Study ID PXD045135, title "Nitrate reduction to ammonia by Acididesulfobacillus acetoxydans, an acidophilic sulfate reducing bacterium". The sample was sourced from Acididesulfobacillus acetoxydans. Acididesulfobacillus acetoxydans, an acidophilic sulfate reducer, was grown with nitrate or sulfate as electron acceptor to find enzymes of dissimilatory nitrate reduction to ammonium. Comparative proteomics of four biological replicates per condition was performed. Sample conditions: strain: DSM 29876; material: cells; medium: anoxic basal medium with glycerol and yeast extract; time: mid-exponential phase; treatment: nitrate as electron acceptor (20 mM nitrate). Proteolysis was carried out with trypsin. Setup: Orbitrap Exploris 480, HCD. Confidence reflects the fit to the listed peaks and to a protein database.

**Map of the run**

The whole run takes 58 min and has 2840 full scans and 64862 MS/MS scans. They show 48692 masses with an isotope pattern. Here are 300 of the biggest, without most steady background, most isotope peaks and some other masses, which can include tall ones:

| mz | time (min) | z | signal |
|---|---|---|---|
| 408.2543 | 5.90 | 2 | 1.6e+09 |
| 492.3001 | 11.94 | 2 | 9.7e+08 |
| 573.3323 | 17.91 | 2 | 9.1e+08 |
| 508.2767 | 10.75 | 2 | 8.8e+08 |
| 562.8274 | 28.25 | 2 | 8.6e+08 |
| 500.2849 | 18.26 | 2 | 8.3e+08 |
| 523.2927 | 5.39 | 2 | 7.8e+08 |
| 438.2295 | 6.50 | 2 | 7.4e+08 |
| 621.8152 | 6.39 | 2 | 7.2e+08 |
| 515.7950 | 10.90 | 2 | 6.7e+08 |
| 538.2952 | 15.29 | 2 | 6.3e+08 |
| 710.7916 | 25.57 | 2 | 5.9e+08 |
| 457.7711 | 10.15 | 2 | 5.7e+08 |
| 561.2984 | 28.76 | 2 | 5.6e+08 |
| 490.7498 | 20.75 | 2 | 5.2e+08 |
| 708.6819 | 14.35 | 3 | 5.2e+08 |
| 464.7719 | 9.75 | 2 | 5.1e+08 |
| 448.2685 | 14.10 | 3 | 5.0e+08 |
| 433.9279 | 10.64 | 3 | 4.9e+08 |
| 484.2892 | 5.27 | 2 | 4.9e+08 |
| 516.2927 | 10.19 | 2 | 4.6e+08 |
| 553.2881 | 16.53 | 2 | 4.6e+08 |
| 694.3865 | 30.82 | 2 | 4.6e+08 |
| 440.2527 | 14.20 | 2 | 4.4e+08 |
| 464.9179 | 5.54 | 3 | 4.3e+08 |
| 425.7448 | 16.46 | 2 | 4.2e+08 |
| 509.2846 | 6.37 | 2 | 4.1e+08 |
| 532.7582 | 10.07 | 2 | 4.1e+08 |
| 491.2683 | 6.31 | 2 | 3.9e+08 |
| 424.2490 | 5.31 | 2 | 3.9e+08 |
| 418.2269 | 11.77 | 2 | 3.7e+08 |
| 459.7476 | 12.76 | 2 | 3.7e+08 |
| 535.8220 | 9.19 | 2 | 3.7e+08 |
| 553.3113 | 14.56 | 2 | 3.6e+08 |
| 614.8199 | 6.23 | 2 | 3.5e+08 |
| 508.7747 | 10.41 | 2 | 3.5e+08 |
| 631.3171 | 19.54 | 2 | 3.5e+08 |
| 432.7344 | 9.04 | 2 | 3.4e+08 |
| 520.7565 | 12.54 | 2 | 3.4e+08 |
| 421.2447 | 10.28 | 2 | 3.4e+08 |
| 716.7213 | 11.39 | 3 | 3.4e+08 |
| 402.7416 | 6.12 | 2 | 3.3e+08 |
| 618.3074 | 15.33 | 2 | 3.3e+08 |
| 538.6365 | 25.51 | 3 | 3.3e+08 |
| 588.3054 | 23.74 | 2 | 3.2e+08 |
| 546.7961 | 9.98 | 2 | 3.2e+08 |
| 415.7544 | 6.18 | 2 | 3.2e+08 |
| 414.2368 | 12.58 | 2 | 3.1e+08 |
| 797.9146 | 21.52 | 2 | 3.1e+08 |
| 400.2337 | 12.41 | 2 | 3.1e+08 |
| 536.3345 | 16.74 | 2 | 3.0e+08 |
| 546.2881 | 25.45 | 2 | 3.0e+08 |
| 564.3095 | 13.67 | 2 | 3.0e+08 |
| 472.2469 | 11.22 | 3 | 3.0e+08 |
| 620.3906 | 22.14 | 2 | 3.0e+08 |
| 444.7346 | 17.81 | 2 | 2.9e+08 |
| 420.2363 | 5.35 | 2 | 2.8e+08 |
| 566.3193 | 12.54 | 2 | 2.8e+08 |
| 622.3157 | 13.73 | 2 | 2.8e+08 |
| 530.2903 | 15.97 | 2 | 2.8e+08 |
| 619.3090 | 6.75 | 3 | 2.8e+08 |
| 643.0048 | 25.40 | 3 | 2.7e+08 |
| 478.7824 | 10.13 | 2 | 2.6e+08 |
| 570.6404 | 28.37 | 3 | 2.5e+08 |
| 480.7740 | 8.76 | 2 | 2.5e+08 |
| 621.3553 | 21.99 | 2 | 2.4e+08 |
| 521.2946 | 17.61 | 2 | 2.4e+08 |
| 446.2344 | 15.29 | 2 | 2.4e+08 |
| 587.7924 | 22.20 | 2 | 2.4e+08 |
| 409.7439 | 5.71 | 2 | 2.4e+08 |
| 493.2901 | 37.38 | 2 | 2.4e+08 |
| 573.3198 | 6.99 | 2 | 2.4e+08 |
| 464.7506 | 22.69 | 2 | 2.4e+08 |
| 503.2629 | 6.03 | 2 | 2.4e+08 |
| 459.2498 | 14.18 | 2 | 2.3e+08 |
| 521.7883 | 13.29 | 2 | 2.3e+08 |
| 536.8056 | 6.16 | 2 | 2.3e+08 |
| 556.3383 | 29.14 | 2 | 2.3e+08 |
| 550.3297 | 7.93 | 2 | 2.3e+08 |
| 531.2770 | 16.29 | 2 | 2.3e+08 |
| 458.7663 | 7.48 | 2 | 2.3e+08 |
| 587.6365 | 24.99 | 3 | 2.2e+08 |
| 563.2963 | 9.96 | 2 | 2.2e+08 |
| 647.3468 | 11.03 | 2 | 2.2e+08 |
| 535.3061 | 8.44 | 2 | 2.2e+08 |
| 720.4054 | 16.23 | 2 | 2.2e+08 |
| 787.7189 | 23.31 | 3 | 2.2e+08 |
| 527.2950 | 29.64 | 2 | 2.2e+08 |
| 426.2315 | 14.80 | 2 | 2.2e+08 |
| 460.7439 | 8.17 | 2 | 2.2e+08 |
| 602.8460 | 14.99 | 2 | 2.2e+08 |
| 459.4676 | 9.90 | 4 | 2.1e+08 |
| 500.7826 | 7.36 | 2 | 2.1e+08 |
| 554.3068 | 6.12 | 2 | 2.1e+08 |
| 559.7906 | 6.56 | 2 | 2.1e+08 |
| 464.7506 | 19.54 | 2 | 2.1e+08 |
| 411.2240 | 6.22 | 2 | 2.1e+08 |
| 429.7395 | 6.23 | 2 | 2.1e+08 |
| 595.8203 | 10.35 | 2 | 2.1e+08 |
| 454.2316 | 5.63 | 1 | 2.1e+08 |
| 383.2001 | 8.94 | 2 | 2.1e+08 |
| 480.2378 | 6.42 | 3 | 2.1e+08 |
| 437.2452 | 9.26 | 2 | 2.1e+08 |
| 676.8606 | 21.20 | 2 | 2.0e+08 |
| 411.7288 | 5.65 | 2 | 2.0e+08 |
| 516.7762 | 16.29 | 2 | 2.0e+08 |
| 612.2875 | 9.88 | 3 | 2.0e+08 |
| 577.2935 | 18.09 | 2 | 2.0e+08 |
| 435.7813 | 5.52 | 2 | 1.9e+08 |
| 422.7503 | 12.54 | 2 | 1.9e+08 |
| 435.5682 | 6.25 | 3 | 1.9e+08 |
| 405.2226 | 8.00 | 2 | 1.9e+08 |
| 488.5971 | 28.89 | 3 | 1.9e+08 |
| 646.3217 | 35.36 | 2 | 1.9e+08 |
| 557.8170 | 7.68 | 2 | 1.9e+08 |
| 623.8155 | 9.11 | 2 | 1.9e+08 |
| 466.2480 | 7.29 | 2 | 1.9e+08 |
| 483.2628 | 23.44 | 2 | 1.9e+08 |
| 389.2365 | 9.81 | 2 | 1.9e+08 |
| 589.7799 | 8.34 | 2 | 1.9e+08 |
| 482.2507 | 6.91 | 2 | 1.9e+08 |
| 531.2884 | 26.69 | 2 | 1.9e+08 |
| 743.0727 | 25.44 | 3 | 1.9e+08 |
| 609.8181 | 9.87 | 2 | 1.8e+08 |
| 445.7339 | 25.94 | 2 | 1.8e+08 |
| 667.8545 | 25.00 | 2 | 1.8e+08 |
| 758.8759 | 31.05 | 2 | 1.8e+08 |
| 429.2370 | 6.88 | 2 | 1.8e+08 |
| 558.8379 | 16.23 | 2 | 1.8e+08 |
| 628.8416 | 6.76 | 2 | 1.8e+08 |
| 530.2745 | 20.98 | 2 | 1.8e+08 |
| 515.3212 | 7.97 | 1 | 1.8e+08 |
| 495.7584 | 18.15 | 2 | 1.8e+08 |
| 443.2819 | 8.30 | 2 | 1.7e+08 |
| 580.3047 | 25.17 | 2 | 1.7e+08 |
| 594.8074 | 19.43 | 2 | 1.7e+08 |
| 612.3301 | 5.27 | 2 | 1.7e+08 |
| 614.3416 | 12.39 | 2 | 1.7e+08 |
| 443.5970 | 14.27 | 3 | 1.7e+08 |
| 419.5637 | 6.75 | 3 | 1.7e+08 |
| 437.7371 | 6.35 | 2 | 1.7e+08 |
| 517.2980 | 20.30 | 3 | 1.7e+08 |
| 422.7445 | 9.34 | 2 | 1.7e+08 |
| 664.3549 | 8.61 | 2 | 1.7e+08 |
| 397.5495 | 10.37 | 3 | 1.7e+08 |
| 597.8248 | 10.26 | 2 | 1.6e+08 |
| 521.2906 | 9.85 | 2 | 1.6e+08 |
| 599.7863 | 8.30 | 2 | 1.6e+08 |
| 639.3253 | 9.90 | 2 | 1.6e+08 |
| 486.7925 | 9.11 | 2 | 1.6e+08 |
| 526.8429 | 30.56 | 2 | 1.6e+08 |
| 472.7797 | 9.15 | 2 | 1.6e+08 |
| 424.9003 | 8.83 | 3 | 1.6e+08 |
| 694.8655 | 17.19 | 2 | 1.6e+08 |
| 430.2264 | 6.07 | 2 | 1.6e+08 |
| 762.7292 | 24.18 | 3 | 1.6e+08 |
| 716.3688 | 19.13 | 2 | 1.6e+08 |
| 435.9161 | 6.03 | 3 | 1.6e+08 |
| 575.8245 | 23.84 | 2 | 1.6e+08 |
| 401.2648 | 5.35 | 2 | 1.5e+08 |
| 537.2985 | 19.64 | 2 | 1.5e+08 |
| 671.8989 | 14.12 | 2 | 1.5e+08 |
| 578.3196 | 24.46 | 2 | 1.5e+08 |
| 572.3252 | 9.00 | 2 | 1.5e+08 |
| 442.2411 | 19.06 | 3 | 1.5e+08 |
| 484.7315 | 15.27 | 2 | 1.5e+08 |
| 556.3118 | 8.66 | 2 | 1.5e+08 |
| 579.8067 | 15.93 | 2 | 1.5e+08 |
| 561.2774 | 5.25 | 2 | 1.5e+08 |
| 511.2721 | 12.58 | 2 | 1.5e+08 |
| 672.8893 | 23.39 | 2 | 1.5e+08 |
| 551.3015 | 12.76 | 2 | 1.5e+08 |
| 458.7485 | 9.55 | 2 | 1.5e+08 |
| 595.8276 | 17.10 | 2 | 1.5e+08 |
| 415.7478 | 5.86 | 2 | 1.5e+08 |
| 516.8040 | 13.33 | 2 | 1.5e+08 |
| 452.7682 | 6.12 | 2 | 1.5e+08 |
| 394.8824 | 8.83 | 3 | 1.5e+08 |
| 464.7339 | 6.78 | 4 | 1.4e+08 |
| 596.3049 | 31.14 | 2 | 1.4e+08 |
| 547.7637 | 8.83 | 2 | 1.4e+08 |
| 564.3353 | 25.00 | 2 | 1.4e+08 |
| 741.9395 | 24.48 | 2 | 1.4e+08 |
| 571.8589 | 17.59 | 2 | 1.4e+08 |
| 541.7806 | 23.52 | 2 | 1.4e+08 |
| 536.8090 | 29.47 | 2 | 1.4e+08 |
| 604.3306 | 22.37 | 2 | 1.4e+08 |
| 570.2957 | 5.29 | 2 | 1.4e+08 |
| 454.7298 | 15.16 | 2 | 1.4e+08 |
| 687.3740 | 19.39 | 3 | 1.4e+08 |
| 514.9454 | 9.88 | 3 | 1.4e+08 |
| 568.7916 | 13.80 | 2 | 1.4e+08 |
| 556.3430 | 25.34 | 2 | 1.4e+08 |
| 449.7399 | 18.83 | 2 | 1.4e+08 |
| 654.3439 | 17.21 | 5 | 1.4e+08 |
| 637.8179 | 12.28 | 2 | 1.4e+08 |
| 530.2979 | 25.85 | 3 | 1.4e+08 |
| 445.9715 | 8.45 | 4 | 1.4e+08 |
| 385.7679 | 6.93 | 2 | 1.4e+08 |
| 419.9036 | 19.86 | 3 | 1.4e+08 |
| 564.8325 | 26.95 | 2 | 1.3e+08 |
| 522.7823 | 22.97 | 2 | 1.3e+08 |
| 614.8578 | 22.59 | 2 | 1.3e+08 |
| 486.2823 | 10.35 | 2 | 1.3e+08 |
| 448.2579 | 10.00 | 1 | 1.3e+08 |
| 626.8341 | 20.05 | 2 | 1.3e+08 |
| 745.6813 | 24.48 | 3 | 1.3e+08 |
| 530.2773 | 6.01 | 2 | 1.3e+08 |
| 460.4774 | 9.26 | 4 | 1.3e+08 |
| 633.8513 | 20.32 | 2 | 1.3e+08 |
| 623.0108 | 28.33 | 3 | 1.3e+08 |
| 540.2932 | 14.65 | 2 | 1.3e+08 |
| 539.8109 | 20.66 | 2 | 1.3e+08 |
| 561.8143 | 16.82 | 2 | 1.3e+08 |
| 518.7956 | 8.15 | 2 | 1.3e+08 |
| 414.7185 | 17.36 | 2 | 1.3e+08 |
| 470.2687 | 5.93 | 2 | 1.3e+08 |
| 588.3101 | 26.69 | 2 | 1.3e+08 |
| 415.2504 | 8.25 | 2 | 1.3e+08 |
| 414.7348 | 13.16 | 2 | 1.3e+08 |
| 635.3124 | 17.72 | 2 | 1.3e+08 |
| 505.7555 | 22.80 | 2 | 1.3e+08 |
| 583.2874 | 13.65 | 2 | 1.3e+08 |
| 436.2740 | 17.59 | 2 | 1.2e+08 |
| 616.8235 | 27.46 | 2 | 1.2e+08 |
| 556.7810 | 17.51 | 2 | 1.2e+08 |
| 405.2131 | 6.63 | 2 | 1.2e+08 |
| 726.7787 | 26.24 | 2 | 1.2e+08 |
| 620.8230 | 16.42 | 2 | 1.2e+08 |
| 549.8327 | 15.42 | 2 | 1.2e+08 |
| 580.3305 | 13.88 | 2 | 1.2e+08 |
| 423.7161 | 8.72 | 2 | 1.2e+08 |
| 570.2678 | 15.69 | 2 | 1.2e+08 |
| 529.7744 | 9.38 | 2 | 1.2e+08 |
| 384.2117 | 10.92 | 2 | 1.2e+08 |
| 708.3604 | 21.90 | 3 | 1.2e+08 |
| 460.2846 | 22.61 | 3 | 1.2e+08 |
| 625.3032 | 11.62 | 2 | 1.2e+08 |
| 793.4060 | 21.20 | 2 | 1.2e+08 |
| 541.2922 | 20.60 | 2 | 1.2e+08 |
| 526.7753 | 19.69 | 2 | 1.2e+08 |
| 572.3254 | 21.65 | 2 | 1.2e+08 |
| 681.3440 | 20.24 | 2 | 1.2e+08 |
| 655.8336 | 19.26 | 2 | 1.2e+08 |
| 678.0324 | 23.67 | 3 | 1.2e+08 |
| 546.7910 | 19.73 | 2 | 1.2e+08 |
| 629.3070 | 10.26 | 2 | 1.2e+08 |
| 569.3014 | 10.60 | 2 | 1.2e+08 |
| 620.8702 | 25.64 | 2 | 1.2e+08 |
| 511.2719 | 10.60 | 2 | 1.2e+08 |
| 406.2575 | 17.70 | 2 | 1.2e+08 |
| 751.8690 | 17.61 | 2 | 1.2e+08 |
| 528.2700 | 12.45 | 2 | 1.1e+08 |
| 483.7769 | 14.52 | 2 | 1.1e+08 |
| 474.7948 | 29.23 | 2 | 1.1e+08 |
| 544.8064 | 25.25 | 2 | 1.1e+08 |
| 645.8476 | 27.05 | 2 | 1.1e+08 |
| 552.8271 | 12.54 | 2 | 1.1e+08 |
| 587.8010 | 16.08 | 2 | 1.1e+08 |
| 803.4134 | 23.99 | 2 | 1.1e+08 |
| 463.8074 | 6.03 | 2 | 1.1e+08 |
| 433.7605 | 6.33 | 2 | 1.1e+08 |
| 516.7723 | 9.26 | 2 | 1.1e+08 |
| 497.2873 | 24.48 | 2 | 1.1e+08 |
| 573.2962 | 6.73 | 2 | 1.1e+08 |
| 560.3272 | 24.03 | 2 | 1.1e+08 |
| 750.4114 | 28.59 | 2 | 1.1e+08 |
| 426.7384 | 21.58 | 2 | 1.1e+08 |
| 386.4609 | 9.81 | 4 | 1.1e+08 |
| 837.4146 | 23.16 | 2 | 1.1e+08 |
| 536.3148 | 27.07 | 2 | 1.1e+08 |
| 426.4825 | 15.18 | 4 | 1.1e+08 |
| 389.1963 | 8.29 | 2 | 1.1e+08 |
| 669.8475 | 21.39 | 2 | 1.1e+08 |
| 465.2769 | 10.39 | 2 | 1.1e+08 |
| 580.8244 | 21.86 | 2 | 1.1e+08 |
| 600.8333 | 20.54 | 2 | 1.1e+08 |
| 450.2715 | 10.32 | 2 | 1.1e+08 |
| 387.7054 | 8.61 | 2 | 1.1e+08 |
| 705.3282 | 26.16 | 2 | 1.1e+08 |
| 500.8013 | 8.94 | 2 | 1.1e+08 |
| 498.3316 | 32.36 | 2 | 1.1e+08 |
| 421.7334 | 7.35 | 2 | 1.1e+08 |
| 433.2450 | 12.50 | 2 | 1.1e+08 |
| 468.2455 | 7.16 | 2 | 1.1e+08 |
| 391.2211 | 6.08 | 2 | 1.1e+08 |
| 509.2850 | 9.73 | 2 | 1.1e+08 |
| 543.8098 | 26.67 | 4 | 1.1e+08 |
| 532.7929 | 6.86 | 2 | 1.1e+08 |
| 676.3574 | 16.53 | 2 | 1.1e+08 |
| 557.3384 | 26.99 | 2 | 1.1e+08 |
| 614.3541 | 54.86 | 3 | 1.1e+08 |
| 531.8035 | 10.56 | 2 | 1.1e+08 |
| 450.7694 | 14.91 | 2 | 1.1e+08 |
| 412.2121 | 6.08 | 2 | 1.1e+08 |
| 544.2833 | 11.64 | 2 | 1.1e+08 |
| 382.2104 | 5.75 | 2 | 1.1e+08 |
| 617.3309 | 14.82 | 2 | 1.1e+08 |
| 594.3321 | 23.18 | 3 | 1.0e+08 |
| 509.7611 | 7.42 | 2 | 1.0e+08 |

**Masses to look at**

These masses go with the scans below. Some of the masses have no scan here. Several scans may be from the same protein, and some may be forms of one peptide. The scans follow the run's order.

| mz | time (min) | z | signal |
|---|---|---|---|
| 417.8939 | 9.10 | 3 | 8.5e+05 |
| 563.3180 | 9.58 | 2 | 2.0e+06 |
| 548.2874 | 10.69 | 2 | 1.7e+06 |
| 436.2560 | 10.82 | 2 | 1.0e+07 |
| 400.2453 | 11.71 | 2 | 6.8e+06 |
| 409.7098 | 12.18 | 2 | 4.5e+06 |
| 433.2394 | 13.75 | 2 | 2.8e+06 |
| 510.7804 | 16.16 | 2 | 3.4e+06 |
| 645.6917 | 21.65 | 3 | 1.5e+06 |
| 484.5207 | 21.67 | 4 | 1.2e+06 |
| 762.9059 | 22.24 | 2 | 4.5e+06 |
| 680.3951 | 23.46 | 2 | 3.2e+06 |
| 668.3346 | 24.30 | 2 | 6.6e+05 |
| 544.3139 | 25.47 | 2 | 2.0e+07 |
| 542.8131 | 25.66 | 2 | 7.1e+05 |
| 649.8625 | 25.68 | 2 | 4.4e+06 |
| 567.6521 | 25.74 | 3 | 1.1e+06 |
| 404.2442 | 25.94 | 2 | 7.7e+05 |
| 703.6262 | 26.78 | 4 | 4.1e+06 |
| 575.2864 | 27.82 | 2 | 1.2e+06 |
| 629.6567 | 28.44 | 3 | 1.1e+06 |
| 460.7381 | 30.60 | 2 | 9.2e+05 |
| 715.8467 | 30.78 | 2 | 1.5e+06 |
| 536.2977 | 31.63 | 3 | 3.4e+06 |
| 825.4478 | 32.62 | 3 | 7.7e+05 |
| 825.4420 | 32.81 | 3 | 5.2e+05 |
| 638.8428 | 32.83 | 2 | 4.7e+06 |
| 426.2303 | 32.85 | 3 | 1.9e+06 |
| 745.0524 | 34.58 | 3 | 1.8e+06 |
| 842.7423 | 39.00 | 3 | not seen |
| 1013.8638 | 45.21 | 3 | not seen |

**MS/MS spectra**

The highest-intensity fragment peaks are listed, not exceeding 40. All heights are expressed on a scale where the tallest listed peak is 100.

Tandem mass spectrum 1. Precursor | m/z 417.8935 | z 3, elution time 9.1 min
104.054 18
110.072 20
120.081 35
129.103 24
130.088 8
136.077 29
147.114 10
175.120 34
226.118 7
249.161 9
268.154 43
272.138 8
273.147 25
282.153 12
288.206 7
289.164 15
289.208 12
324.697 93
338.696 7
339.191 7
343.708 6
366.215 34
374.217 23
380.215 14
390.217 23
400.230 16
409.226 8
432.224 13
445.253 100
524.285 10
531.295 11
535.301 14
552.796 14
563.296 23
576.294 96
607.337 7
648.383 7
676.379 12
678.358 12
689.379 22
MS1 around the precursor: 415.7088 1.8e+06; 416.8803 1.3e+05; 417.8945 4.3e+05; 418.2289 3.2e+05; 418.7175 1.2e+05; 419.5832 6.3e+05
Interpretation: RDKYLMAQAR, 99%
From: alanine--glyoxylate transaminase (DEACI_1374, A0A8S0XBC2)
Peak labels: 175.120 = y1, 374.217 = y3, 445.253 = y4, 576.294 = y5, 689.379 = y6, 272.138 = b2, 400.230 = b3, 563.296 = b4, 282.153 = b4++, 676.379 = b5, 338.696 = b5++, 273.147 = b4-H2O++, 535.301 = a4, 648.383 = a5, 104.054 = immonium M, 136.077 = immonium Y

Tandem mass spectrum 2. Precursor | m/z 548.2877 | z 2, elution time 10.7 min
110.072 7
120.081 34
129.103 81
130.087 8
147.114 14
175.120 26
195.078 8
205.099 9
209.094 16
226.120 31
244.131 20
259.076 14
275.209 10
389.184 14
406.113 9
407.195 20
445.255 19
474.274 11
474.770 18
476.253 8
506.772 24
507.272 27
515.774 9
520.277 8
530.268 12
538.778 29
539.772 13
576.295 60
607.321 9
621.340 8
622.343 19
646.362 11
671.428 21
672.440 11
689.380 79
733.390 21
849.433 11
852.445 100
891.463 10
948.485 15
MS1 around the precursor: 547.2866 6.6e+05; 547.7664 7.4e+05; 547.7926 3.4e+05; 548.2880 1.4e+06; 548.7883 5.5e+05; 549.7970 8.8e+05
Relative to scan 1, the neutral mass is about 156.10 Da lighter. Recurring here: that scan's y1, y4, y5 and y6. Shifted by that mass: that scan's b3 to 244.131 (b2 here), b4 to 407.195 (b3 here), b5 to 520.277 (b4 here).
Interpretation: DKYLMAQAR, 99%
From: alanine--glyoxylate transaminase (DEACI_1374, A0A8S0XBC2)
Peak labels: 175.120 = y1, 445.255 = y4, 576.295 = y5, 689.380 = y6, 852.445 = y7, 244.131 = b2, 407.195 = b3, 520.277 = b4, 226.120 = b2-H2O, 389.184 = b3-H2O, 539.772 = prec-NH3++

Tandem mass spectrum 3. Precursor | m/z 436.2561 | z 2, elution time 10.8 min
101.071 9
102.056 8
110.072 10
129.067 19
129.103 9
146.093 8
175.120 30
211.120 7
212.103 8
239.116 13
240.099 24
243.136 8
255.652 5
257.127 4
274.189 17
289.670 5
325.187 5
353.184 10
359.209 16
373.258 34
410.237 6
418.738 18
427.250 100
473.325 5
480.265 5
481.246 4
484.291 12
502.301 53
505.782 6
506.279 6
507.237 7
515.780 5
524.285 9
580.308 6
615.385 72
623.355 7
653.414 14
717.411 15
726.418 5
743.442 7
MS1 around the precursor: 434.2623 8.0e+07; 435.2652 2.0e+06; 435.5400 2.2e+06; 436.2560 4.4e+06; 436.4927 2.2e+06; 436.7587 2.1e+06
Interpretation: QQLEVVR, 99%
From: Uncharacterized protein (DEACI_0346, A0A8S0X0A2)
Peak labels: 175.120 = y1, 274.189 = y2, 373.258 = y3, 502.301 = y4, 615.385 = y5, 743.442 = y6, 257.127 = b2, 484.291 = y4-H2O, 726.418 = y6-NH3, 239.116 = b2-H2O, 240.099 = b2-NH3, 353.184 = b3-NH3, 481.246 = b4-H2O, 580.308 = b5-H2O, 101.071 = a1, 427.250 = prec-H2O++, 243.136 = internal-LE, 102.056 = immonium E

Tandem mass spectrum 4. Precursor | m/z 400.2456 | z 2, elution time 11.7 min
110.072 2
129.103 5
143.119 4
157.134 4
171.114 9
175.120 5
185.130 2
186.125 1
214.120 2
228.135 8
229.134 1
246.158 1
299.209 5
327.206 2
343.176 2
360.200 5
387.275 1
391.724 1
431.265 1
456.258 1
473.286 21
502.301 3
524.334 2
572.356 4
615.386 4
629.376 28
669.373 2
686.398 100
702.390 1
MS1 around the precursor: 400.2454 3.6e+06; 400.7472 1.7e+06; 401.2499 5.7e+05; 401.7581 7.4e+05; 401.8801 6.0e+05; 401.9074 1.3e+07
Interpretation: IGGVLNAR, 99%
From: Uncharacterized protein (DEACI_0346, A0A8S0X0A2)
Peak labels: 175.120 = y1, 246.158 = y2, 360.200 = y3, 473.286 = y4, 572.356 = y5, 629.376 = y6, 686.398 = y7, 171.114 = b2, 228.135 = b3, 327.206 = b4, 229.134 = y2-NH3, 343.176 = y3-NH3, 456.258 = y4-NH3, 669.373 = y7-NH3, 143.119 = a2, 299.209 = a4, 214.120 = internal-GGV

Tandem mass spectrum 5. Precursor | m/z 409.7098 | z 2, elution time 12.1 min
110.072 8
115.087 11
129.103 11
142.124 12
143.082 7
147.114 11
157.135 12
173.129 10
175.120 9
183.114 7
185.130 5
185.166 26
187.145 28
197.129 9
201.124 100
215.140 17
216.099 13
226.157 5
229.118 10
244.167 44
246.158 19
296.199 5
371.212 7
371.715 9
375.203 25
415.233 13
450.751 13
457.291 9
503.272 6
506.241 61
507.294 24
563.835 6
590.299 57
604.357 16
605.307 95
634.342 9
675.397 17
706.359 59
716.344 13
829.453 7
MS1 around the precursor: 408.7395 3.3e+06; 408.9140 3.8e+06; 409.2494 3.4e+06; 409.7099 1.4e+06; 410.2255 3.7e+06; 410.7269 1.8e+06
Interpretation: DLSQMPK, 99%
From: UPF0182 protein DEACI_2539 (DEACI_2539, A0A8S0W8K1)
Peak labels: 147.114 = y1, 244.167 = y2, 375.203 = y3, 503.272 = y4, 590.299 = y5, 229.118 = b2, 129.103 = y1-H2O, 226.157 = y2-H2O, 201.124 = a2

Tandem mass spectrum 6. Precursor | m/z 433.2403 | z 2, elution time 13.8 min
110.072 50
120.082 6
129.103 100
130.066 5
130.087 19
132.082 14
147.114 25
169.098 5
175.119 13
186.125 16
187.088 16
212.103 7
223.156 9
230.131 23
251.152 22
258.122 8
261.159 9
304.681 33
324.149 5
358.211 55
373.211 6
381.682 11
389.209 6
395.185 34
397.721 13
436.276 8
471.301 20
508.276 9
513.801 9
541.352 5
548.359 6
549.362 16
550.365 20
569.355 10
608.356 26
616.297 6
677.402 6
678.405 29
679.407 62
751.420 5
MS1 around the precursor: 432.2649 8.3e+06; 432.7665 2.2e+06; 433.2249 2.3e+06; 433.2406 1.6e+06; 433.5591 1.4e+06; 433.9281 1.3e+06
Interpretation: AWHLPNK, 99%
From: Uncharacterized protein (DEACI_0346, A0A8S0X0A2)
Peak labels: 147.114 = y1, 261.159 = y2, 358.211 = y3, 608.356 = y5, 304.681 = y5++, 397.721 = y6++, 258.122 = b2, 395.185 = b3, 129.103 = y1-H2O, 130.087 = y1-NH3, 389.209 = y6-NH3++, 230.131 = a2, 212.103 = internal-PN, 223.156 = internal-HL-CO, 251.152 = internal-HL, 324.149 = internal-WH, 110.072 = immonium H

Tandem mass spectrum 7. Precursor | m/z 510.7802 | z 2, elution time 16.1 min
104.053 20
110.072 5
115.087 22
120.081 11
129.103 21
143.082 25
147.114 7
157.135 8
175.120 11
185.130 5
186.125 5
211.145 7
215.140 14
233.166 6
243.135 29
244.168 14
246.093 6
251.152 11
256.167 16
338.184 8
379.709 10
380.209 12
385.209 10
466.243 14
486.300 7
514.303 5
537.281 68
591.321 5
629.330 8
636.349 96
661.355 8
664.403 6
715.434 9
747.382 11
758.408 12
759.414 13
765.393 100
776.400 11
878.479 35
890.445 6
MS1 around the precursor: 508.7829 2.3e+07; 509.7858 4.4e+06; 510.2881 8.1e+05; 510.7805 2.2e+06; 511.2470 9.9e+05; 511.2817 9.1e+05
Interpretation: AALEVAQYR, 99%
From: Erythrocyte band 7 integral membrane protein (DEACI_0899, A0A8S0WHH0)
Peak labels: 175.120 = y1, 338.184 = y2, 466.243 = y3, 537.281 = y4, 636.349 = y5, 765.393 = y6, 878.479 = y7, 143.082 = b2, 256.167 = b3, 385.209 = b4, 747.382 = y6-H2O, 115.087 = a2, 157.135 = internal-AL-CO, 185.130 = internal-AL, 215.140 = internal-LE-CO, 243.135 = internal-LE
Probably mixed in: MNFDGNVPK, charge 2, m/z 511.25; its peaks: 147.114 = y1, 244.168 = y2, 246.093 = b2, 514.303 = y5, 629.330 = y6, 776.400 = y7, 890.445 = y8

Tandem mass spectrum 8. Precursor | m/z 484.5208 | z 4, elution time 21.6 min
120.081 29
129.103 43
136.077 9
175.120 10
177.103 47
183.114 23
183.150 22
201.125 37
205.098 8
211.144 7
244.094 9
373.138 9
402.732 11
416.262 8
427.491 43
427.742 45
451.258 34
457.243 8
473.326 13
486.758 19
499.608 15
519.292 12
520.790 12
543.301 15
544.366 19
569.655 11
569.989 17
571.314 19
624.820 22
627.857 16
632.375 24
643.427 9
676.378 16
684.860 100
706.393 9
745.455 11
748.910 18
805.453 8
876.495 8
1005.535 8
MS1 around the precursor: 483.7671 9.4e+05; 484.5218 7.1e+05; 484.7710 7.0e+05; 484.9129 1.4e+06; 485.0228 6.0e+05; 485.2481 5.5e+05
Interpretation: EVPLKPGELGMRPDQLR, 99%
From: Glutamate decarboxylase (DEACI_2571, A0A8S0X5T0)
Peak labels: 175.120 = y1, 416.262 = y3, 486.758 = y8++, 543.301 = y9++, 684.860 = y12++, 748.910 = y13++, 499.608 = y13+++, 805.453 = y14++, 569.655 = y15+++, 427.491 = y15++++, 201.125 = a2, 427.742 = y15++++ isotope, 569.989 = y15+++ isotope

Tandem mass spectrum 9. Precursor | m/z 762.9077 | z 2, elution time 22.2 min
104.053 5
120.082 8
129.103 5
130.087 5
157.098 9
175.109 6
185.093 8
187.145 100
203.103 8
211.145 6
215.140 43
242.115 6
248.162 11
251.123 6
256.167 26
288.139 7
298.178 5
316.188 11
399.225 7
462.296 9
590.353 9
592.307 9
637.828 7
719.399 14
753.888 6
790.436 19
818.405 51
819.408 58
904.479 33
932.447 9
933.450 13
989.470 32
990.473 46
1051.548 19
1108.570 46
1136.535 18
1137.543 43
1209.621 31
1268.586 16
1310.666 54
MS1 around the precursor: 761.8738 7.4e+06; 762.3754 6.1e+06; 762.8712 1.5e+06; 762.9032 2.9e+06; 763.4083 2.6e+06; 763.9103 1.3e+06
Interpretation: TITTGFNAEQTLTK, 99%
From: Erythrocyte band 7 integral membrane protein (DEACI_0899, A0A8S0WHH0)
Peak labels: 248.162 = y2, 462.296 = y4, 590.353 = y5, 719.399 = y6, 790.436 = y7, 904.479 = y8, 1051.548 = y9, 1108.570 = y10, 1209.621 = y11, 1310.666 = y12, 215.140 = b2, 316.188 = b3, 129.103 = y1-H2O, 130.087 = y1-NH3, 298.178 = b3-H2O, 399.225 = b4-H2O, 187.145 = a2, 175.109 = internal-TT-CO, 185.093 = internal-TT-H2O, 203.103 = internal-TT, 120.082 = immonium F
Probably mixed in: VGVMFGNPETTTGGR, charge 2, m/z 761.87; its peaks: 157.098 = b2, 256.167 = b3, 592.307 = y6, 818.405 = y8, 932.447 = y9, 989.470 = y10, 1136.535 = y11

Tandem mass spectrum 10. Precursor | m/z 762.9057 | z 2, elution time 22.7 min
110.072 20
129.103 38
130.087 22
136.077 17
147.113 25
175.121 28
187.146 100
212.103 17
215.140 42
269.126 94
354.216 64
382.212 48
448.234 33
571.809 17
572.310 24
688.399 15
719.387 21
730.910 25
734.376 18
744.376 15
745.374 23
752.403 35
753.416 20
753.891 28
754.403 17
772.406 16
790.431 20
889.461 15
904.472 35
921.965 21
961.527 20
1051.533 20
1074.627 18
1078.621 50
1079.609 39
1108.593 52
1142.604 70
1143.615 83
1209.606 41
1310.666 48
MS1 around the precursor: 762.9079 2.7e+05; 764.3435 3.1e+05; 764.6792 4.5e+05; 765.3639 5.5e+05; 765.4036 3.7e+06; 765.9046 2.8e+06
Same precursor as scan 9 and at about the same time. Shared peaks include scan 9's b2, y6, y7, y8, y9, y11 and y12.
Interpretation: TITTGFNAEQTLTK, 99%
From: Erythrocyte band 7 integral membrane protein (DEACI_0899, A0A8S0WHH0)
Peak labels: 147.113 = y1, 719.387 = y6, 790.431 = y7, 904.472 = y8, 1051.533 = y9, 1209.606 = y11, 1310.666 = y12, 215.140 = b2, 129.103 = y1-H2O, 130.087 = y1-NH3, 772.406 = y7-H2O, 187.146 = a2, 753.891 = prec-H2O++

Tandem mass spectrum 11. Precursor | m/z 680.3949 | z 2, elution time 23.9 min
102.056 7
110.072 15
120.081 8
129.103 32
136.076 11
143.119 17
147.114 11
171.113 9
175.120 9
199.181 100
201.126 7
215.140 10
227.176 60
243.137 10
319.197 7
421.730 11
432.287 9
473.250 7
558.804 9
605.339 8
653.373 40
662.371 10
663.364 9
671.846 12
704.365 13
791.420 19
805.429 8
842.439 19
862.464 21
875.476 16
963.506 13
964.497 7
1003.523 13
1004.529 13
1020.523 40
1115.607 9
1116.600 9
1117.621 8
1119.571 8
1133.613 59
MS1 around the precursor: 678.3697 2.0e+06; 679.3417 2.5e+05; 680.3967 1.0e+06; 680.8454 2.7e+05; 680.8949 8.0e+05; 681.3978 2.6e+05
Interpretation: IILGTAETEIATK, 99%
From: Erythrocyte band 7 integral membrane protein (DEACI_0899, A0A8S0WHH0)
Peak labels: 147.114 = y1, 319.197 = y3, 432.287 = y4, 662.371 = y6, 791.420 = y7, 862.464 = y8, 963.506 = y9, 1020.523 = y10, 1133.613 = y11, 227.176 = b2, 129.103 = y1-H2O, 473.250 = y9-H2O++, 1115.607 = y11-H2O, 1116.600 = y11-NH3, 558.804 = y11-NH3++, 199.181 = a2, 143.119 = internal-LG-CO, 171.113 = internal-LG, 215.140 = internal-EI-CO, 243.137 = internal-EI, 102.056 = immonium E

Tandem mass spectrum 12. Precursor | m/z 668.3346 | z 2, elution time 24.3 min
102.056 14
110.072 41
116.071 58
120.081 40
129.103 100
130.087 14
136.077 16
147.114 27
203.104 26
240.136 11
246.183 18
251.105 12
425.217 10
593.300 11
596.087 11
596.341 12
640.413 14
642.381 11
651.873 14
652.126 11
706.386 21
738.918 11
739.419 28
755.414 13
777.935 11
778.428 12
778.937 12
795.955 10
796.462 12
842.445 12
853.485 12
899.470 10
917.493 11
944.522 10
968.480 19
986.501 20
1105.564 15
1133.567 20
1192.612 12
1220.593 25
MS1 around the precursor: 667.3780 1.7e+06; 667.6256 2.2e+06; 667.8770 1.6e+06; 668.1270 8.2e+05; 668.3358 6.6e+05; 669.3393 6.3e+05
Interpretation: ERLENLSGSFSP, 99%
From: Uncharacterized protein (DEACI_0346, A0A8S0X0A2)
Peak labels: 116.071 = y1, 203.104 = y2, 755.414 = b6, 842.445 = b7, 899.470 = b8, 986.501 = b9, 1133.567 = b10, 1220.593 = b11, 968.480 = b9-H2O, 102.056 = a1, 1192.612 = a11, 120.081 = immonium F

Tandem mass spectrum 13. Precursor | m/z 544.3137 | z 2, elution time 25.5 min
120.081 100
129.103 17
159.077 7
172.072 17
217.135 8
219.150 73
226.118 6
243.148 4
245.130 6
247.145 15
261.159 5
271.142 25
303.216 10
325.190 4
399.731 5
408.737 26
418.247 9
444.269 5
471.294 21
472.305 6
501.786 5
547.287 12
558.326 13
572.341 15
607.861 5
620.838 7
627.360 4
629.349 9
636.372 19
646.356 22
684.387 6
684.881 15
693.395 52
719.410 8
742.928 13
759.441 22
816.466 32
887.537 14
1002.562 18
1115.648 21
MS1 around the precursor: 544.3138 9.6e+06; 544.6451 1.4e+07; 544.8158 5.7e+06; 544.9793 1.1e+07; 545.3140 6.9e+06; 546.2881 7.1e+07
Interpretation: TGIPFTPLNK, 99%
From: UPF0182 protein DEACI_2539 (DEACI_2539, A0A8S0W8K1)
Peak labels: 261.159 = y2, 471.294 = y4, 572.341 = y5, 719.410 = y6, 816.466 = y7, 408.737 = y7++, 159.077 = b2, 129.103 = y1-H2O, 243.148 = y2-H2O, 399.731 = y7-H2O++, 325.190 = internal-PLN, 120.081 = immonium F
Probably mixed in: FVNGVLDKLVEDRK, charge 3, m/z 544.65; its peaks: 247.145 = b2, 303.216 = y2, 547.287 = y4, 646.356 = y5, 759.441 = y6, 887.537 = y7, 1002.562 = y8, 1115.648 = y9

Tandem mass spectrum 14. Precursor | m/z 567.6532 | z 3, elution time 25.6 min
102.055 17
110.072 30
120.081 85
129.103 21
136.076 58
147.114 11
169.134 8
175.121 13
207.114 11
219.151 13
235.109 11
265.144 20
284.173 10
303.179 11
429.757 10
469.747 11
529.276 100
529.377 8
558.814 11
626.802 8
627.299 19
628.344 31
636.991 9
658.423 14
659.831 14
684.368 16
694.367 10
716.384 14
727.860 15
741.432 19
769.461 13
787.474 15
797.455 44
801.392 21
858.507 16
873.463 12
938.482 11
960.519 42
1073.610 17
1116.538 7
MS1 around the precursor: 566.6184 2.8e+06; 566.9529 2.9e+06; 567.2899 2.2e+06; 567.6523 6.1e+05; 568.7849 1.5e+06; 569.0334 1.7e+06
Interpretation: ERLTPSLYLVPEQR, 99%
From: Uncharacterized protein (DEACI_0346, A0A8S0X0A2)
Peak labels: 175.121 = y1, 303.179 = y2, 529.276 = y4, 265.144 = y4++, 628.344 = y5, 741.432 = y6, 684.368 = b6, 797.455 = b7, 960.519 = b8, 1073.610 = b9, 102.055 = a1, 769.461 = a7, 136.076 = immonium Y

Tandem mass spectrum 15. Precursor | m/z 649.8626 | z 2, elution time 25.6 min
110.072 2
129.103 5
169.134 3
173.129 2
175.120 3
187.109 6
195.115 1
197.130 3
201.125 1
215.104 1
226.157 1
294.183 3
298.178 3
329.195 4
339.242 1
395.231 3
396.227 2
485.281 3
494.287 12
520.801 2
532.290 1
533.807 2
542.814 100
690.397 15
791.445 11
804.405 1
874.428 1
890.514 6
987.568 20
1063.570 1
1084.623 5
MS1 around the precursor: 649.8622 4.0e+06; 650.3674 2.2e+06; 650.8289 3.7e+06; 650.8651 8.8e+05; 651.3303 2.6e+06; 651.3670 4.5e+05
Interpretation: DVPPVTPYAALR, 99%
From: UPF0182 protein DEACI_2539 (DEACI_2539, A0A8S0W8K1)
Peak labels: 175.120 = y1, 690.397 = y6, 791.445 = y7, 396.227 = y7++, 890.514 = y8, 987.568 = y9, 494.287 = y9++, 1084.623 = y10, 542.814 = y10++, 215.104 = b2, 485.281 = y9-H2O++, 533.807 = y10-H2O++, 187.109 = a2, 169.134 = internal-VP-CO, 173.129 = internal-VT-CO, 195.115 = internal-PP, 197.130 = internal-VP, 201.125 = internal-VT, 294.183 = internal-VPP, 298.178 = internal-PVT, 395.231 = internal-PPVT

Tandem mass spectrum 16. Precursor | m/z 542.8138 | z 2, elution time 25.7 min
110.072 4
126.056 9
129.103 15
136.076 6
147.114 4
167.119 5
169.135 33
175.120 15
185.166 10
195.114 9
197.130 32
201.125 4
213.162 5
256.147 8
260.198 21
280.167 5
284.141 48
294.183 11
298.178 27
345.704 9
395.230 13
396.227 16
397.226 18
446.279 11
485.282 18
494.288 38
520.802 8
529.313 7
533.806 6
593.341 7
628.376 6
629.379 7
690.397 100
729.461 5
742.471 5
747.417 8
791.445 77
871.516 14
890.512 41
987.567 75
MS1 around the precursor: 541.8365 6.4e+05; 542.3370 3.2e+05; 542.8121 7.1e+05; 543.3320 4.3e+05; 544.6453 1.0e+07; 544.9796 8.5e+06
Compared with scan 15, the neutral mass is about 214.10 Da lighter. The two peak together, so the shorter may have broken off the longer in the ion source. Shared peaks include scan 15's y1, y6, y7, y7++, y8, y9 and y9++.
Interpretation: PPVTPYAALR, 99%
From: UPF0182 protein DEACI_2539 (DEACI_2539, A0A8S0W8K1)
Peak labels: 175.120 = y1, 593.341 = y5, 690.397 = y6, 345.704 = y6++, 791.445 = y7, 396.227 = y7++, 890.512 = y8, 987.567 = y9, 494.288 = y9++, 195.114 = b2, 294.183 = b3, 395.230 = b4, 485.282 = y9-H2O++, 167.119 = a2, 533.806 = prec-H2O++, 169.135 = internal-PV-CO, 197.130 = internal-PV, 201.125 = internal-VT, 280.167 = internal-PVT-H2O, 298.178 = internal-PVT, 136.076 = immonium Y

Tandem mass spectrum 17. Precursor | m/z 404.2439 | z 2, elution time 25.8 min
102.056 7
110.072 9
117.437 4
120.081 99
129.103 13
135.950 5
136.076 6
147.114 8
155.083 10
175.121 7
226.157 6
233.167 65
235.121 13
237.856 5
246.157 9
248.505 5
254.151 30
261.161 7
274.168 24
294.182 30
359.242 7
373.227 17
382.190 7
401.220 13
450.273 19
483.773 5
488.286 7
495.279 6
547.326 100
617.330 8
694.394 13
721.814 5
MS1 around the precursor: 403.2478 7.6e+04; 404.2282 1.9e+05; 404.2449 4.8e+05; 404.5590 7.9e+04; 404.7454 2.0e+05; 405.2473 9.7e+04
Interpretation: IFPGVFK, 99%
From: UPF0182 protein DEACI_2539 (DEACI_2539, A0A8S0W8K1)
Peak labels: 147.114 = y1, 294.182 = y2, 450.273 = y4, 547.326 = y5, 274.168 = y5++, 694.394 = y6, 261.161 = b2, 129.103 = y1-H2O, 233.167 = a2, 155.083 = internal-PG, 254.151 = internal-PGV, 401.220 = internal-FPGV, 120.081 = immonium F

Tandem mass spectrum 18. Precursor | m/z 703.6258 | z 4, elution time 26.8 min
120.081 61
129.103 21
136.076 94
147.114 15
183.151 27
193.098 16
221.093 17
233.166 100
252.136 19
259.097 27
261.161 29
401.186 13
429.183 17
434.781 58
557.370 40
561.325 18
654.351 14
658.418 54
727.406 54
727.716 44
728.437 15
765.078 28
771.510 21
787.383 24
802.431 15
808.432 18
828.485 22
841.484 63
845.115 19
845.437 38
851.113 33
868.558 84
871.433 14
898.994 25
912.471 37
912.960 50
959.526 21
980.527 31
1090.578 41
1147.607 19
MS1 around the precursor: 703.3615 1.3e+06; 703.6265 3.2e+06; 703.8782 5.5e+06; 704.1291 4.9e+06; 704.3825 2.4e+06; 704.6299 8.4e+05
Interpretation: YGYGLDKIKEENYPATTPITPTVLK, 90%
From: UPF0182 protein DEACI_2539 (DEACI_2539, A0A8S0W8K1)
Peak labels: 147.114 = y1, 557.370 = y5, 658.418 = y6, 771.510 = y7, 868.558 = y8, 434.781 = y8++, 221.093 = b2, 787.383 = b13++, 871.433 = b15++, 129.103 = y1-H2O, 912.960 = b16-H2O++, 193.098 = a2, 136.076 = immonium Y

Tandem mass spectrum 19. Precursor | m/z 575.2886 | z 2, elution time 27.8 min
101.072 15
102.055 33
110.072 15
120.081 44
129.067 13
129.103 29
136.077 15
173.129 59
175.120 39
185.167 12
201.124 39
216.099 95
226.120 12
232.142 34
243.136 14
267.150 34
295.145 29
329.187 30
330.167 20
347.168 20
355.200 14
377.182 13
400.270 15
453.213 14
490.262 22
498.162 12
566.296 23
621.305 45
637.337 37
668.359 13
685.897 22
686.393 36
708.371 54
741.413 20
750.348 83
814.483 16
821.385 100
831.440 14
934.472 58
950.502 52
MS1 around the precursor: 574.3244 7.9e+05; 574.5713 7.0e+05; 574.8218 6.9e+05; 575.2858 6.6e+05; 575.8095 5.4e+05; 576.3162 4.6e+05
Interpretation: TNLAEMLSDR, 99%
From: Erythrocyte band 7 integral membrane protein (DEACI_0899, A0A8S0WHH0)
Peak labels: 175.120 = y1, 377.182 = y3, 490.262 = y4, 621.305 = y5, 750.348 = y6, 821.385 = y7, 934.472 = y8, 216.099 = b2, 329.187 = b3, 102.055 = immonium E
Probably mixed in: SLELAAIYDR, charge 2, m/z 575.81; its peaks: 201.124 = b2, 330.167 = b3, 453.213 = y3, 566.296 = y4, 637.337 = y5, 708.371 = y6, 950.502 = y8

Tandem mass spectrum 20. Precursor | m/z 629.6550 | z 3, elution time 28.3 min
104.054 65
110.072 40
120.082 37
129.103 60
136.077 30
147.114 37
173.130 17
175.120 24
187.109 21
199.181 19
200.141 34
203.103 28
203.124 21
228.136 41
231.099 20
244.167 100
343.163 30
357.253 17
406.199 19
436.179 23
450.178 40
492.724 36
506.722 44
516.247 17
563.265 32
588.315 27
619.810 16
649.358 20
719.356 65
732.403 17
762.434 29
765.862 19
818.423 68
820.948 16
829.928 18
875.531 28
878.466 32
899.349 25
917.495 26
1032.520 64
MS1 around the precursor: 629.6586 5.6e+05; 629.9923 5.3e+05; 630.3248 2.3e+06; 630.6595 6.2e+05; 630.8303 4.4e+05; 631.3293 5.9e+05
Interpretation: MDGTHYGHLLLYELPK, 99%
From: UPF0182 protein DEACI_2539 (DEACI_2539, A0A8S0W8K1)
Peak labels: 147.114 = y1, 244.167 = y2, 357.253 = y3, 649.358 = y5, 762.434 = y6, 875.531 = y7, 820.948 = y14++, 878.466 = y15++, 899.349 = b8, 450.178 = b8++, 506.722 = b9++, 563.265 = b10++, 619.810 = b11++, 765.862 = b13++, 129.103 = y1-H2O, 406.199 = internal-LYE, 104.054 = immonium M, 110.072 = immonium H, 136.077 = immonium Y

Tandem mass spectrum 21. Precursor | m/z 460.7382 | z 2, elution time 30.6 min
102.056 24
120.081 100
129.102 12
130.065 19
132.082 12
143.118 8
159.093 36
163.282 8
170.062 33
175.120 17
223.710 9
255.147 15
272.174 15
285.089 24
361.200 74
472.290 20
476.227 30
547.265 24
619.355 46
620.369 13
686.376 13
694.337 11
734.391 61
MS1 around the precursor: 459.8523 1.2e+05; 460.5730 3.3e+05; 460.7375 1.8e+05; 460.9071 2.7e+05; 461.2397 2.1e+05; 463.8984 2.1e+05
Interpretation: WDFSIPR, 99%
From: Glutamate decarboxylase (DEACI_2571, A0A8S0X5T0)
Peak labels: 175.120 = y1, 272.174 = y2, 472.290 = y4, 619.355 = y5, 734.391 = y6, 255.147 = y2-NH3, 120.081 = immonium F, 159.093 = immonium W

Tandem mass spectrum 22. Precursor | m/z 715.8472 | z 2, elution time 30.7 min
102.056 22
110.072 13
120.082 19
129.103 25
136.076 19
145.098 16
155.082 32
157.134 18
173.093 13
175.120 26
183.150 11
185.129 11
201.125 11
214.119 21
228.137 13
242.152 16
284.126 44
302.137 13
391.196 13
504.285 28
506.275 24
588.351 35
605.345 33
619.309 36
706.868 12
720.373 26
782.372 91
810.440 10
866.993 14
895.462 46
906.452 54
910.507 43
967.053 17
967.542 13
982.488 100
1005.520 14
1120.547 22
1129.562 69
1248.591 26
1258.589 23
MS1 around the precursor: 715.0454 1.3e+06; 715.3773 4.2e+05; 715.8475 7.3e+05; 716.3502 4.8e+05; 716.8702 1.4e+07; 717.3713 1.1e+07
Interpretation: ATEFSLYDLSER, 99%
From: Glutamate decarboxylase (DEACI_2571, A0A8S0X5T0)
Peak labels: 175.120 = y1, 391.196 = y3, 504.285 = y4, 619.309 = y5, 782.372 = y6, 895.462 = y7, 982.488 = y8, 1129.562 = y9, 1258.589 = y10, 173.093 = b2, 302.137 = b3, 155.082 = b2-H2O, 284.126 = b3-H2O, 145.098 = a2, 201.125 = internal-SL, 102.056 = immonium E, 120.082 = immonium F, 136.076 = immonium Y

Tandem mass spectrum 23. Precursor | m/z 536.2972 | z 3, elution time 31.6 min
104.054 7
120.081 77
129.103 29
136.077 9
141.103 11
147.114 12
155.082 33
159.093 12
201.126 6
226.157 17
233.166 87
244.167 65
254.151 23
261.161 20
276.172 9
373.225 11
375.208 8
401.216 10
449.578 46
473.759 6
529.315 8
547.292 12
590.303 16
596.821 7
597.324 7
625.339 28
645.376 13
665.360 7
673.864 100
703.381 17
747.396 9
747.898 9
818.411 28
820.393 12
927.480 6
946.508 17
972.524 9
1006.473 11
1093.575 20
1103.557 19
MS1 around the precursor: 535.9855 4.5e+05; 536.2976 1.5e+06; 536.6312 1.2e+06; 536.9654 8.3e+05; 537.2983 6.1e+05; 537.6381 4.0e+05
Compared with scan 5, this peptide measures about 788.46 Da heavier. The peaks in common include scan 5's y1, y2, y3 and y5.
Interpretation: IFPGVFKDLSQMPK, 99%
From: UPF0182 protein DEACI_2539 (DEACI_2539, A0A8S0W8K1)
Peak labels: 147.114 = y1, 244.167 = y2, 375.208 = y3, 590.303 = y5, 703.381 = y6, 818.411 = y7, 946.508 = y8, 473.759 = y8++, 1093.575 = y9, 547.292 = y9++, 596.821 = y10++, 625.339 = y11++, 673.864 = y12++, 449.578 = y12+++, 747.396 = y13++, 261.161 = b2, 129.103 = y1-H2O, 226.157 = y2-H2O, 233.166 = a2, 155.082 = internal-PG, 201.126 = internal-LS, 254.151 = internal-PGV, 276.172 = internal-FK, 529.315 = internal-PGVFK, 104.054 = immonium M, 120.081 = immonium F, 597.324 = y10++ isotope, 747.898 = y13++ isotope

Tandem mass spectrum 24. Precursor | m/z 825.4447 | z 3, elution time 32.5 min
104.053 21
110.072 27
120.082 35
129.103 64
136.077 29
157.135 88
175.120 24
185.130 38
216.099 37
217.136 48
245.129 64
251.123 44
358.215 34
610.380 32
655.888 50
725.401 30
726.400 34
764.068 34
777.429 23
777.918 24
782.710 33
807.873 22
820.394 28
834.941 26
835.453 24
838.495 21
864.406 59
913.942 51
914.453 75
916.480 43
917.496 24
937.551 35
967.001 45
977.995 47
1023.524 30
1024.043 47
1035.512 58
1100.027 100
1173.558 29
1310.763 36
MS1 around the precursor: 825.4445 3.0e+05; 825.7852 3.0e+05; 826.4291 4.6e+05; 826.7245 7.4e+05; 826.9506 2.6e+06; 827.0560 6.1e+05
Interpretation: LAPFLTYDQDPYIVIDHGRLK, 99%
From: UPF0182 protein DEACI_2539 (DEACI_2539, A0A8S0W8K1)
Peak labels: 610.380 = y5, 725.401 = y6, 838.495 = y7, 937.551 = y8, 1310.763 = y11, 655.888 = y11++, 777.429 = y13++, 834.941 = y14++, 916.480 = y15++, 967.001 = y16++, 1023.524 = y17++, 764.068 = y19+++, 185.130 = b2, 129.103 = y1-H2O, 157.135 = a2, 358.215 = internal-PFL, 110.072 = immonium H, 120.082 = immonium F, 136.077 = immonium Y

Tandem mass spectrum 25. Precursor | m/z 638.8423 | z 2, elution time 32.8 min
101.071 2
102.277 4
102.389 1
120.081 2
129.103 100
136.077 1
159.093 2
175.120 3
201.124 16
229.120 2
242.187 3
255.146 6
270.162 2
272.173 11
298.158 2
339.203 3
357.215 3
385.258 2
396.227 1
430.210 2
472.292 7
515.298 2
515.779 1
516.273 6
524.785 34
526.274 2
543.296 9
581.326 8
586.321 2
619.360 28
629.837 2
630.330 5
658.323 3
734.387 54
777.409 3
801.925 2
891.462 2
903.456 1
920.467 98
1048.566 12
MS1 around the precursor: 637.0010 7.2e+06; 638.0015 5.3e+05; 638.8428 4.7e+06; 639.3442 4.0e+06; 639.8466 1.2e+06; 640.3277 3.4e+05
Relative to scan 21, this peptide measures about 356.21 Da heavier. Shared peaks include scan 21's y1, y2, y4, y5 and y6.
Interpretation: DLKWDFSIPR, 99%
From: Glutamate decarboxylase (DEACI_2571, A0A8S0X5T0)
Peak labels: 175.120 = y1, 272.173 = y2, 385.258 = y3, 472.292 = y4, 619.360 = y5, 734.387 = y6, 920.467 = y7, 1048.566 = y8, 524.785 = y8++, 581.326 = y9++, 229.120 = b2, 357.215 = b3, 543.296 = b4, 658.323 = b5, 255.146 = y2-NH3, 515.779 = y8-H2O++, 516.273 = y8-NH3++, 339.203 = b3-H2O, 526.274 = b4-NH3, 201.124 = a2, 515.298 = a4, 629.837 = prec-H2O++, 630.330 = prec-NH3++, 242.187 = internal-LK, 430.210 = internal-KWD, 120.081 = immonium F, 159.093 = immonium W

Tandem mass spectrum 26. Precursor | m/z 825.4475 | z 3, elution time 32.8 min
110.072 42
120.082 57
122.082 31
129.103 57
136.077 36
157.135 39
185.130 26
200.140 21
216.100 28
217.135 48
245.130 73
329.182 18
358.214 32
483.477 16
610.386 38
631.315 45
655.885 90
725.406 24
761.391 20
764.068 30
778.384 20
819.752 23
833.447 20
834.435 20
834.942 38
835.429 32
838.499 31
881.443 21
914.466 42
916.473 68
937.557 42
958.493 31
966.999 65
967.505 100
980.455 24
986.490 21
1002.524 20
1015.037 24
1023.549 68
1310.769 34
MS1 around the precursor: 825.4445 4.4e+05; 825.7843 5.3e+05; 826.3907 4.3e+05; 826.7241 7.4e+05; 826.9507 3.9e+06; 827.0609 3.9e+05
Same precursor as scan 24 and at about the same time. The peaks in common include scan 24's y7, y8, y11, y11++, y14++, y15++, y16++ and y19+++.
Interpretation: LAPFLTYDQDPYIVIDHGRLK, 99%
From: UPF0182 protein DEACI_2539 (DEACI_2539, A0A8S0W8K1)
Peak labels: 610.386 = y5, 725.406 = y6, 838.499 = y7, 937.557 = y8, 1310.769 = y11, 655.885 = y11++, 834.942 = y14++, 916.473 = y15++, 966.999 = y16++, 1023.549 = y17++, 764.068 = y19+++, 185.130 = b2, 129.103 = y1-H2O, 200.140 = y3-NH3++, 958.493 = y16-NH3++, 1015.037 = y17-NH3++, 157.135 = a2, 217.135 = internal-PF-CO, 245.130 = internal-PF, 358.214 = internal-PFL, 110.072 = immonium H, 120.082 = immonium F, 136.077 = immonium Y, 967.505 = y16++ isotope

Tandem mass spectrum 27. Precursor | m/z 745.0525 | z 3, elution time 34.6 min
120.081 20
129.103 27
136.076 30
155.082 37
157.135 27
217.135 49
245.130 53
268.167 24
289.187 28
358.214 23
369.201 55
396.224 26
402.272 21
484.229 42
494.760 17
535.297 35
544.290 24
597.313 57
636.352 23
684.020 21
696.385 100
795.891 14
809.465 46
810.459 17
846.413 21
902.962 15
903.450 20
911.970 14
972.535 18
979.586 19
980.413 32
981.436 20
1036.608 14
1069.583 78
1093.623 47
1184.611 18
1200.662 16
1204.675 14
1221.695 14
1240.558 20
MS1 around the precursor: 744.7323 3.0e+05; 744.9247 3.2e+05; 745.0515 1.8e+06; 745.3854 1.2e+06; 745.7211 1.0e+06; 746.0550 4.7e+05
Compared with scan 24, the neutral mass is about 241.18 Da lighter. Shifted by that mass: that scan's y5 to 369.201 (y3 here), y6 to 484.229 (y4 here), y7 to 597.313 (y5 here), y8 to 696.385 (y6 here), y11 to 1069.583 (y9 here).
Interpretation: LAPFLTYDQDPYIVIDHGR, 99%
From: UPF0182 protein DEACI_2539 (DEACI_2539, A0A8S0W8K1)
Peak labels: 369.201 = y3, 484.229 = y4, 597.313 = y5, 696.385 = y6, 809.465 = y7, 972.535 = y8, 1069.583 = y9, 535.297 = y9++, 1184.611 = y10, 795.891 = y13++, 846.413 = y14++, 902.962 = y15++, 157.135 = a2, 217.135 = internal-PF-CO, 245.130 = internal-PF, 358.214 = internal-PFL, 120.081 = immonium F, 136.076 = immonium Y

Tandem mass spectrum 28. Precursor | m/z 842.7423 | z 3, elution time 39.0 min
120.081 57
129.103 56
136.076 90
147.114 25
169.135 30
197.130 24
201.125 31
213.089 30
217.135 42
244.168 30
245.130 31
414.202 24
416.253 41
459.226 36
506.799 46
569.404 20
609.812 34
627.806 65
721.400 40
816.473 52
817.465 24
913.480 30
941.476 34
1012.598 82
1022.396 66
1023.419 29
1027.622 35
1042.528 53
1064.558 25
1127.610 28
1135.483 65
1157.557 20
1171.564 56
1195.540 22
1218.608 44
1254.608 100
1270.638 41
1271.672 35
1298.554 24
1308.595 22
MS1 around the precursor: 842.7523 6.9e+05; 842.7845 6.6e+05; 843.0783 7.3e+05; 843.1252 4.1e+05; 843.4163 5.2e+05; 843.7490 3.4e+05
Interpretation: KDEEEFEDIYTDPVSLMQLPK, 90%
From: Glutamate decarboxylase (DEACI_2571, A0A8S0X5T0)
Peak labels: 147.114 = y1, 244.168 = y2, 816.473 = y7, 1012.598 = y9, 506.799 = y9++, 1127.610 = y10, 1022.396 = b8, 1135.483 = b9, 1298.554 = b10, 129.103 = y1-H2O, 120.081 = immonium F, 136.076 = immonium Y
Probably mixed in: ILKTIPVFDPFPDTGYGFTPATK, charge 3, m/z 842.46; its peaks: 416.253 = y4, 569.404 = b5, 941.476 = y9, 1027.622 = b9, 1042.528 = y10, 1157.557 = y11, 1254.608 = y12

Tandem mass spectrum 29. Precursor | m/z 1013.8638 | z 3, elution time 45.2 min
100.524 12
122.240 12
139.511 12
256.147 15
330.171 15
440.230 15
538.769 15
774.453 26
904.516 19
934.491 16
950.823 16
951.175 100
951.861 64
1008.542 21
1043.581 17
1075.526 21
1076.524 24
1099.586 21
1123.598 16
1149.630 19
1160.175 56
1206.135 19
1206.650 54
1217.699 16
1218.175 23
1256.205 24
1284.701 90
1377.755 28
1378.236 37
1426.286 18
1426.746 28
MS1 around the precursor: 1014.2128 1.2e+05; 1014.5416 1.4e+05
Interpretation: unassigned

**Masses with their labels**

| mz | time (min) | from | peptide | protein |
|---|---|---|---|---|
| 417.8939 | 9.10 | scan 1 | RDKYLMAQAR | alanine--glyoxylate transaminase (A0A8S0XBC2) |
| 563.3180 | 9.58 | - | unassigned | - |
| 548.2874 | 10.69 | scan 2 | DKYLMAQAR | alanine--glyoxylate transaminase (A0A8S0XBC2) |
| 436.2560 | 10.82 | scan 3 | QQLEVVR | Uncharacterized protein (A0A8S0X0A2) |
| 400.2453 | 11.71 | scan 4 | IGGVLNAR | Uncharacterized protein (A0A8S0X0A2) |
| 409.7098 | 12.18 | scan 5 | DLSQMPK | UPF0182 protein DEACI_2539 (A0A8S0W8K1) |
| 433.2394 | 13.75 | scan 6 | AWHLPNK | Uncharacterized protein (A0A8S0X0A2) |
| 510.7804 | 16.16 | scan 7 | AALEVAQYR | Erythrocyte band 7 integral membrane protein (A0A8S0WHH0) |
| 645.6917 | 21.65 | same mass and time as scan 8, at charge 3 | EVPLKPGELGMRPDQLR | Glutamate decarboxylase (A0A8S0X5T0) |
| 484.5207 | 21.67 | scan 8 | EVPLKPGELGMRPDQLR | Glutamate decarboxylase (A0A8S0X5T0) |
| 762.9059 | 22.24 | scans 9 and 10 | TITTGFNAEQTLTK | Erythrocyte band 7 integral membrane protein (A0A8S0WHH0) |
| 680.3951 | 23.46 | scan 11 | IILGTAETEIATK | Erythrocyte band 7 integral membrane protein (A0A8S0WHH0) |
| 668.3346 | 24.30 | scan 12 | ERLENLSGSFSP | Uncharacterized protein (A0A8S0X0A2) |
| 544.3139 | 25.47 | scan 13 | TGIPFTPLNK | UPF0182 protein DEACI_2539 (A0A8S0W8K1) |
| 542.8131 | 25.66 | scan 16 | PPVTPYAALR | UPF0182 protein DEACI_2539 (A0A8S0W8K1) |
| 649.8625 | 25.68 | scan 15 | DVPPVTPYAALR | UPF0182 protein DEACI_2539 (A0A8S0W8K1) |
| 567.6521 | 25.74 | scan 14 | ERLTPSLYLVPEQR | Uncharacterized protein (A0A8S0X0A2) |
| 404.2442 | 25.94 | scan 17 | IFPGVFK | UPF0182 protein DEACI_2539 (A0A8S0W8K1) |
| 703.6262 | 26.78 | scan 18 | YGYGLDKIKEENYPATTPITPTVLK | UPF0182 protein DEACI_2539 (A0A8S0W8K1) |
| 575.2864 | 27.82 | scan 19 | TNLAEMLSDR | Erythrocyte band 7 integral membrane protein (A0A8S0WHH0) |
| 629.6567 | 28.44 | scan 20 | MDGTHYGHLLLYELPK | UPF0182 protein DEACI_2539 (A0A8S0W8K1) |
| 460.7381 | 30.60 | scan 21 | WDFSIPR | Glutamate decarboxylase (A0A8S0X5T0) |
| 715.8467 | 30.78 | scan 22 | ATEFSLYDLSER | Glutamate decarboxylase (A0A8S0X5T0) |
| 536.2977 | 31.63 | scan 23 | IFPGVFKDLSQMPK | UPF0182 protein DEACI_2539 (A0A8S0W8K1) |
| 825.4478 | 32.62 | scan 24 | LAPFLTYDQDPYIVIDHGRLK | UPF0182 protein DEACI_2539 (A0A8S0W8K1) |
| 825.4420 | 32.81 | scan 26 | LAPFLTYDQDPYIVIDHGRLK | UPF0182 protein DEACI_2539 (A0A8S0W8K1) |
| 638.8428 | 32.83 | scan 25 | DLKWDFSIPR | Glutamate decarboxylase (A0A8S0X5T0) |
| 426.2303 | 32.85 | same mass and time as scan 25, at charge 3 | DLKWDFSIPR | Glutamate decarboxylase (A0A8S0X5T0) |
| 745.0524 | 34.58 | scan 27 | LAPFLTYDQDPYIVIDHGR | UPF0182 protein DEACI_2539 (A0A8S0W8K1) |
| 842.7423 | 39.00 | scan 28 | KDEEEFEDIYTDPVSLMQLPK | Glutamate decarboxylase (A0A8S0X5T0) |
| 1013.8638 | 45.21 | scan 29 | unassigned | - |

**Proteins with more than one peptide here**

- Scans 1 and 2: 2 peptides of alanine--glyoxylate transaminase (DEACI_1374, A0A8S0XBC2). These scans cover residues 11-20 of its 437 residues.
- Scans 3, 4, 6, 12 and 14: 5 peptides of Uncharacterized protein (DEACI_0346, A0A8S0X0A2). These scans cover residues 31-37, 101-108, 114-127, 156-162 and 391-402 of its 402 residues.
- Scans 5, 13, 15, 16, 17, 18, 20, 23, 24, 26 and 27: 10 peptides of UPF0182 protein DEACI_2539 (DEACI_2539, A0A8S0W8K1). These scans cover residues 330-354, 456-467, 509-518, 555-575, 634-647 and 743-758 of its 953 residues.
- Scans 7, 9, 10, 11 and 19: 4 peptides of Erythrocyte band 7 integral membrane protein (DEACI_0899, A0A8S0WHH0). These scans cover residues 103-116, 137-145, 163-172 and 226-238 of its 327 residues.
- Scans 8, 21, 22, 25 and 28: 5 peptides of Glutamate decarboxylase (DEACI_2571, A0A8S0X5T0). These scans cover residues 10-30, 178-194, 256-265 and 384-395 of its 461 residues.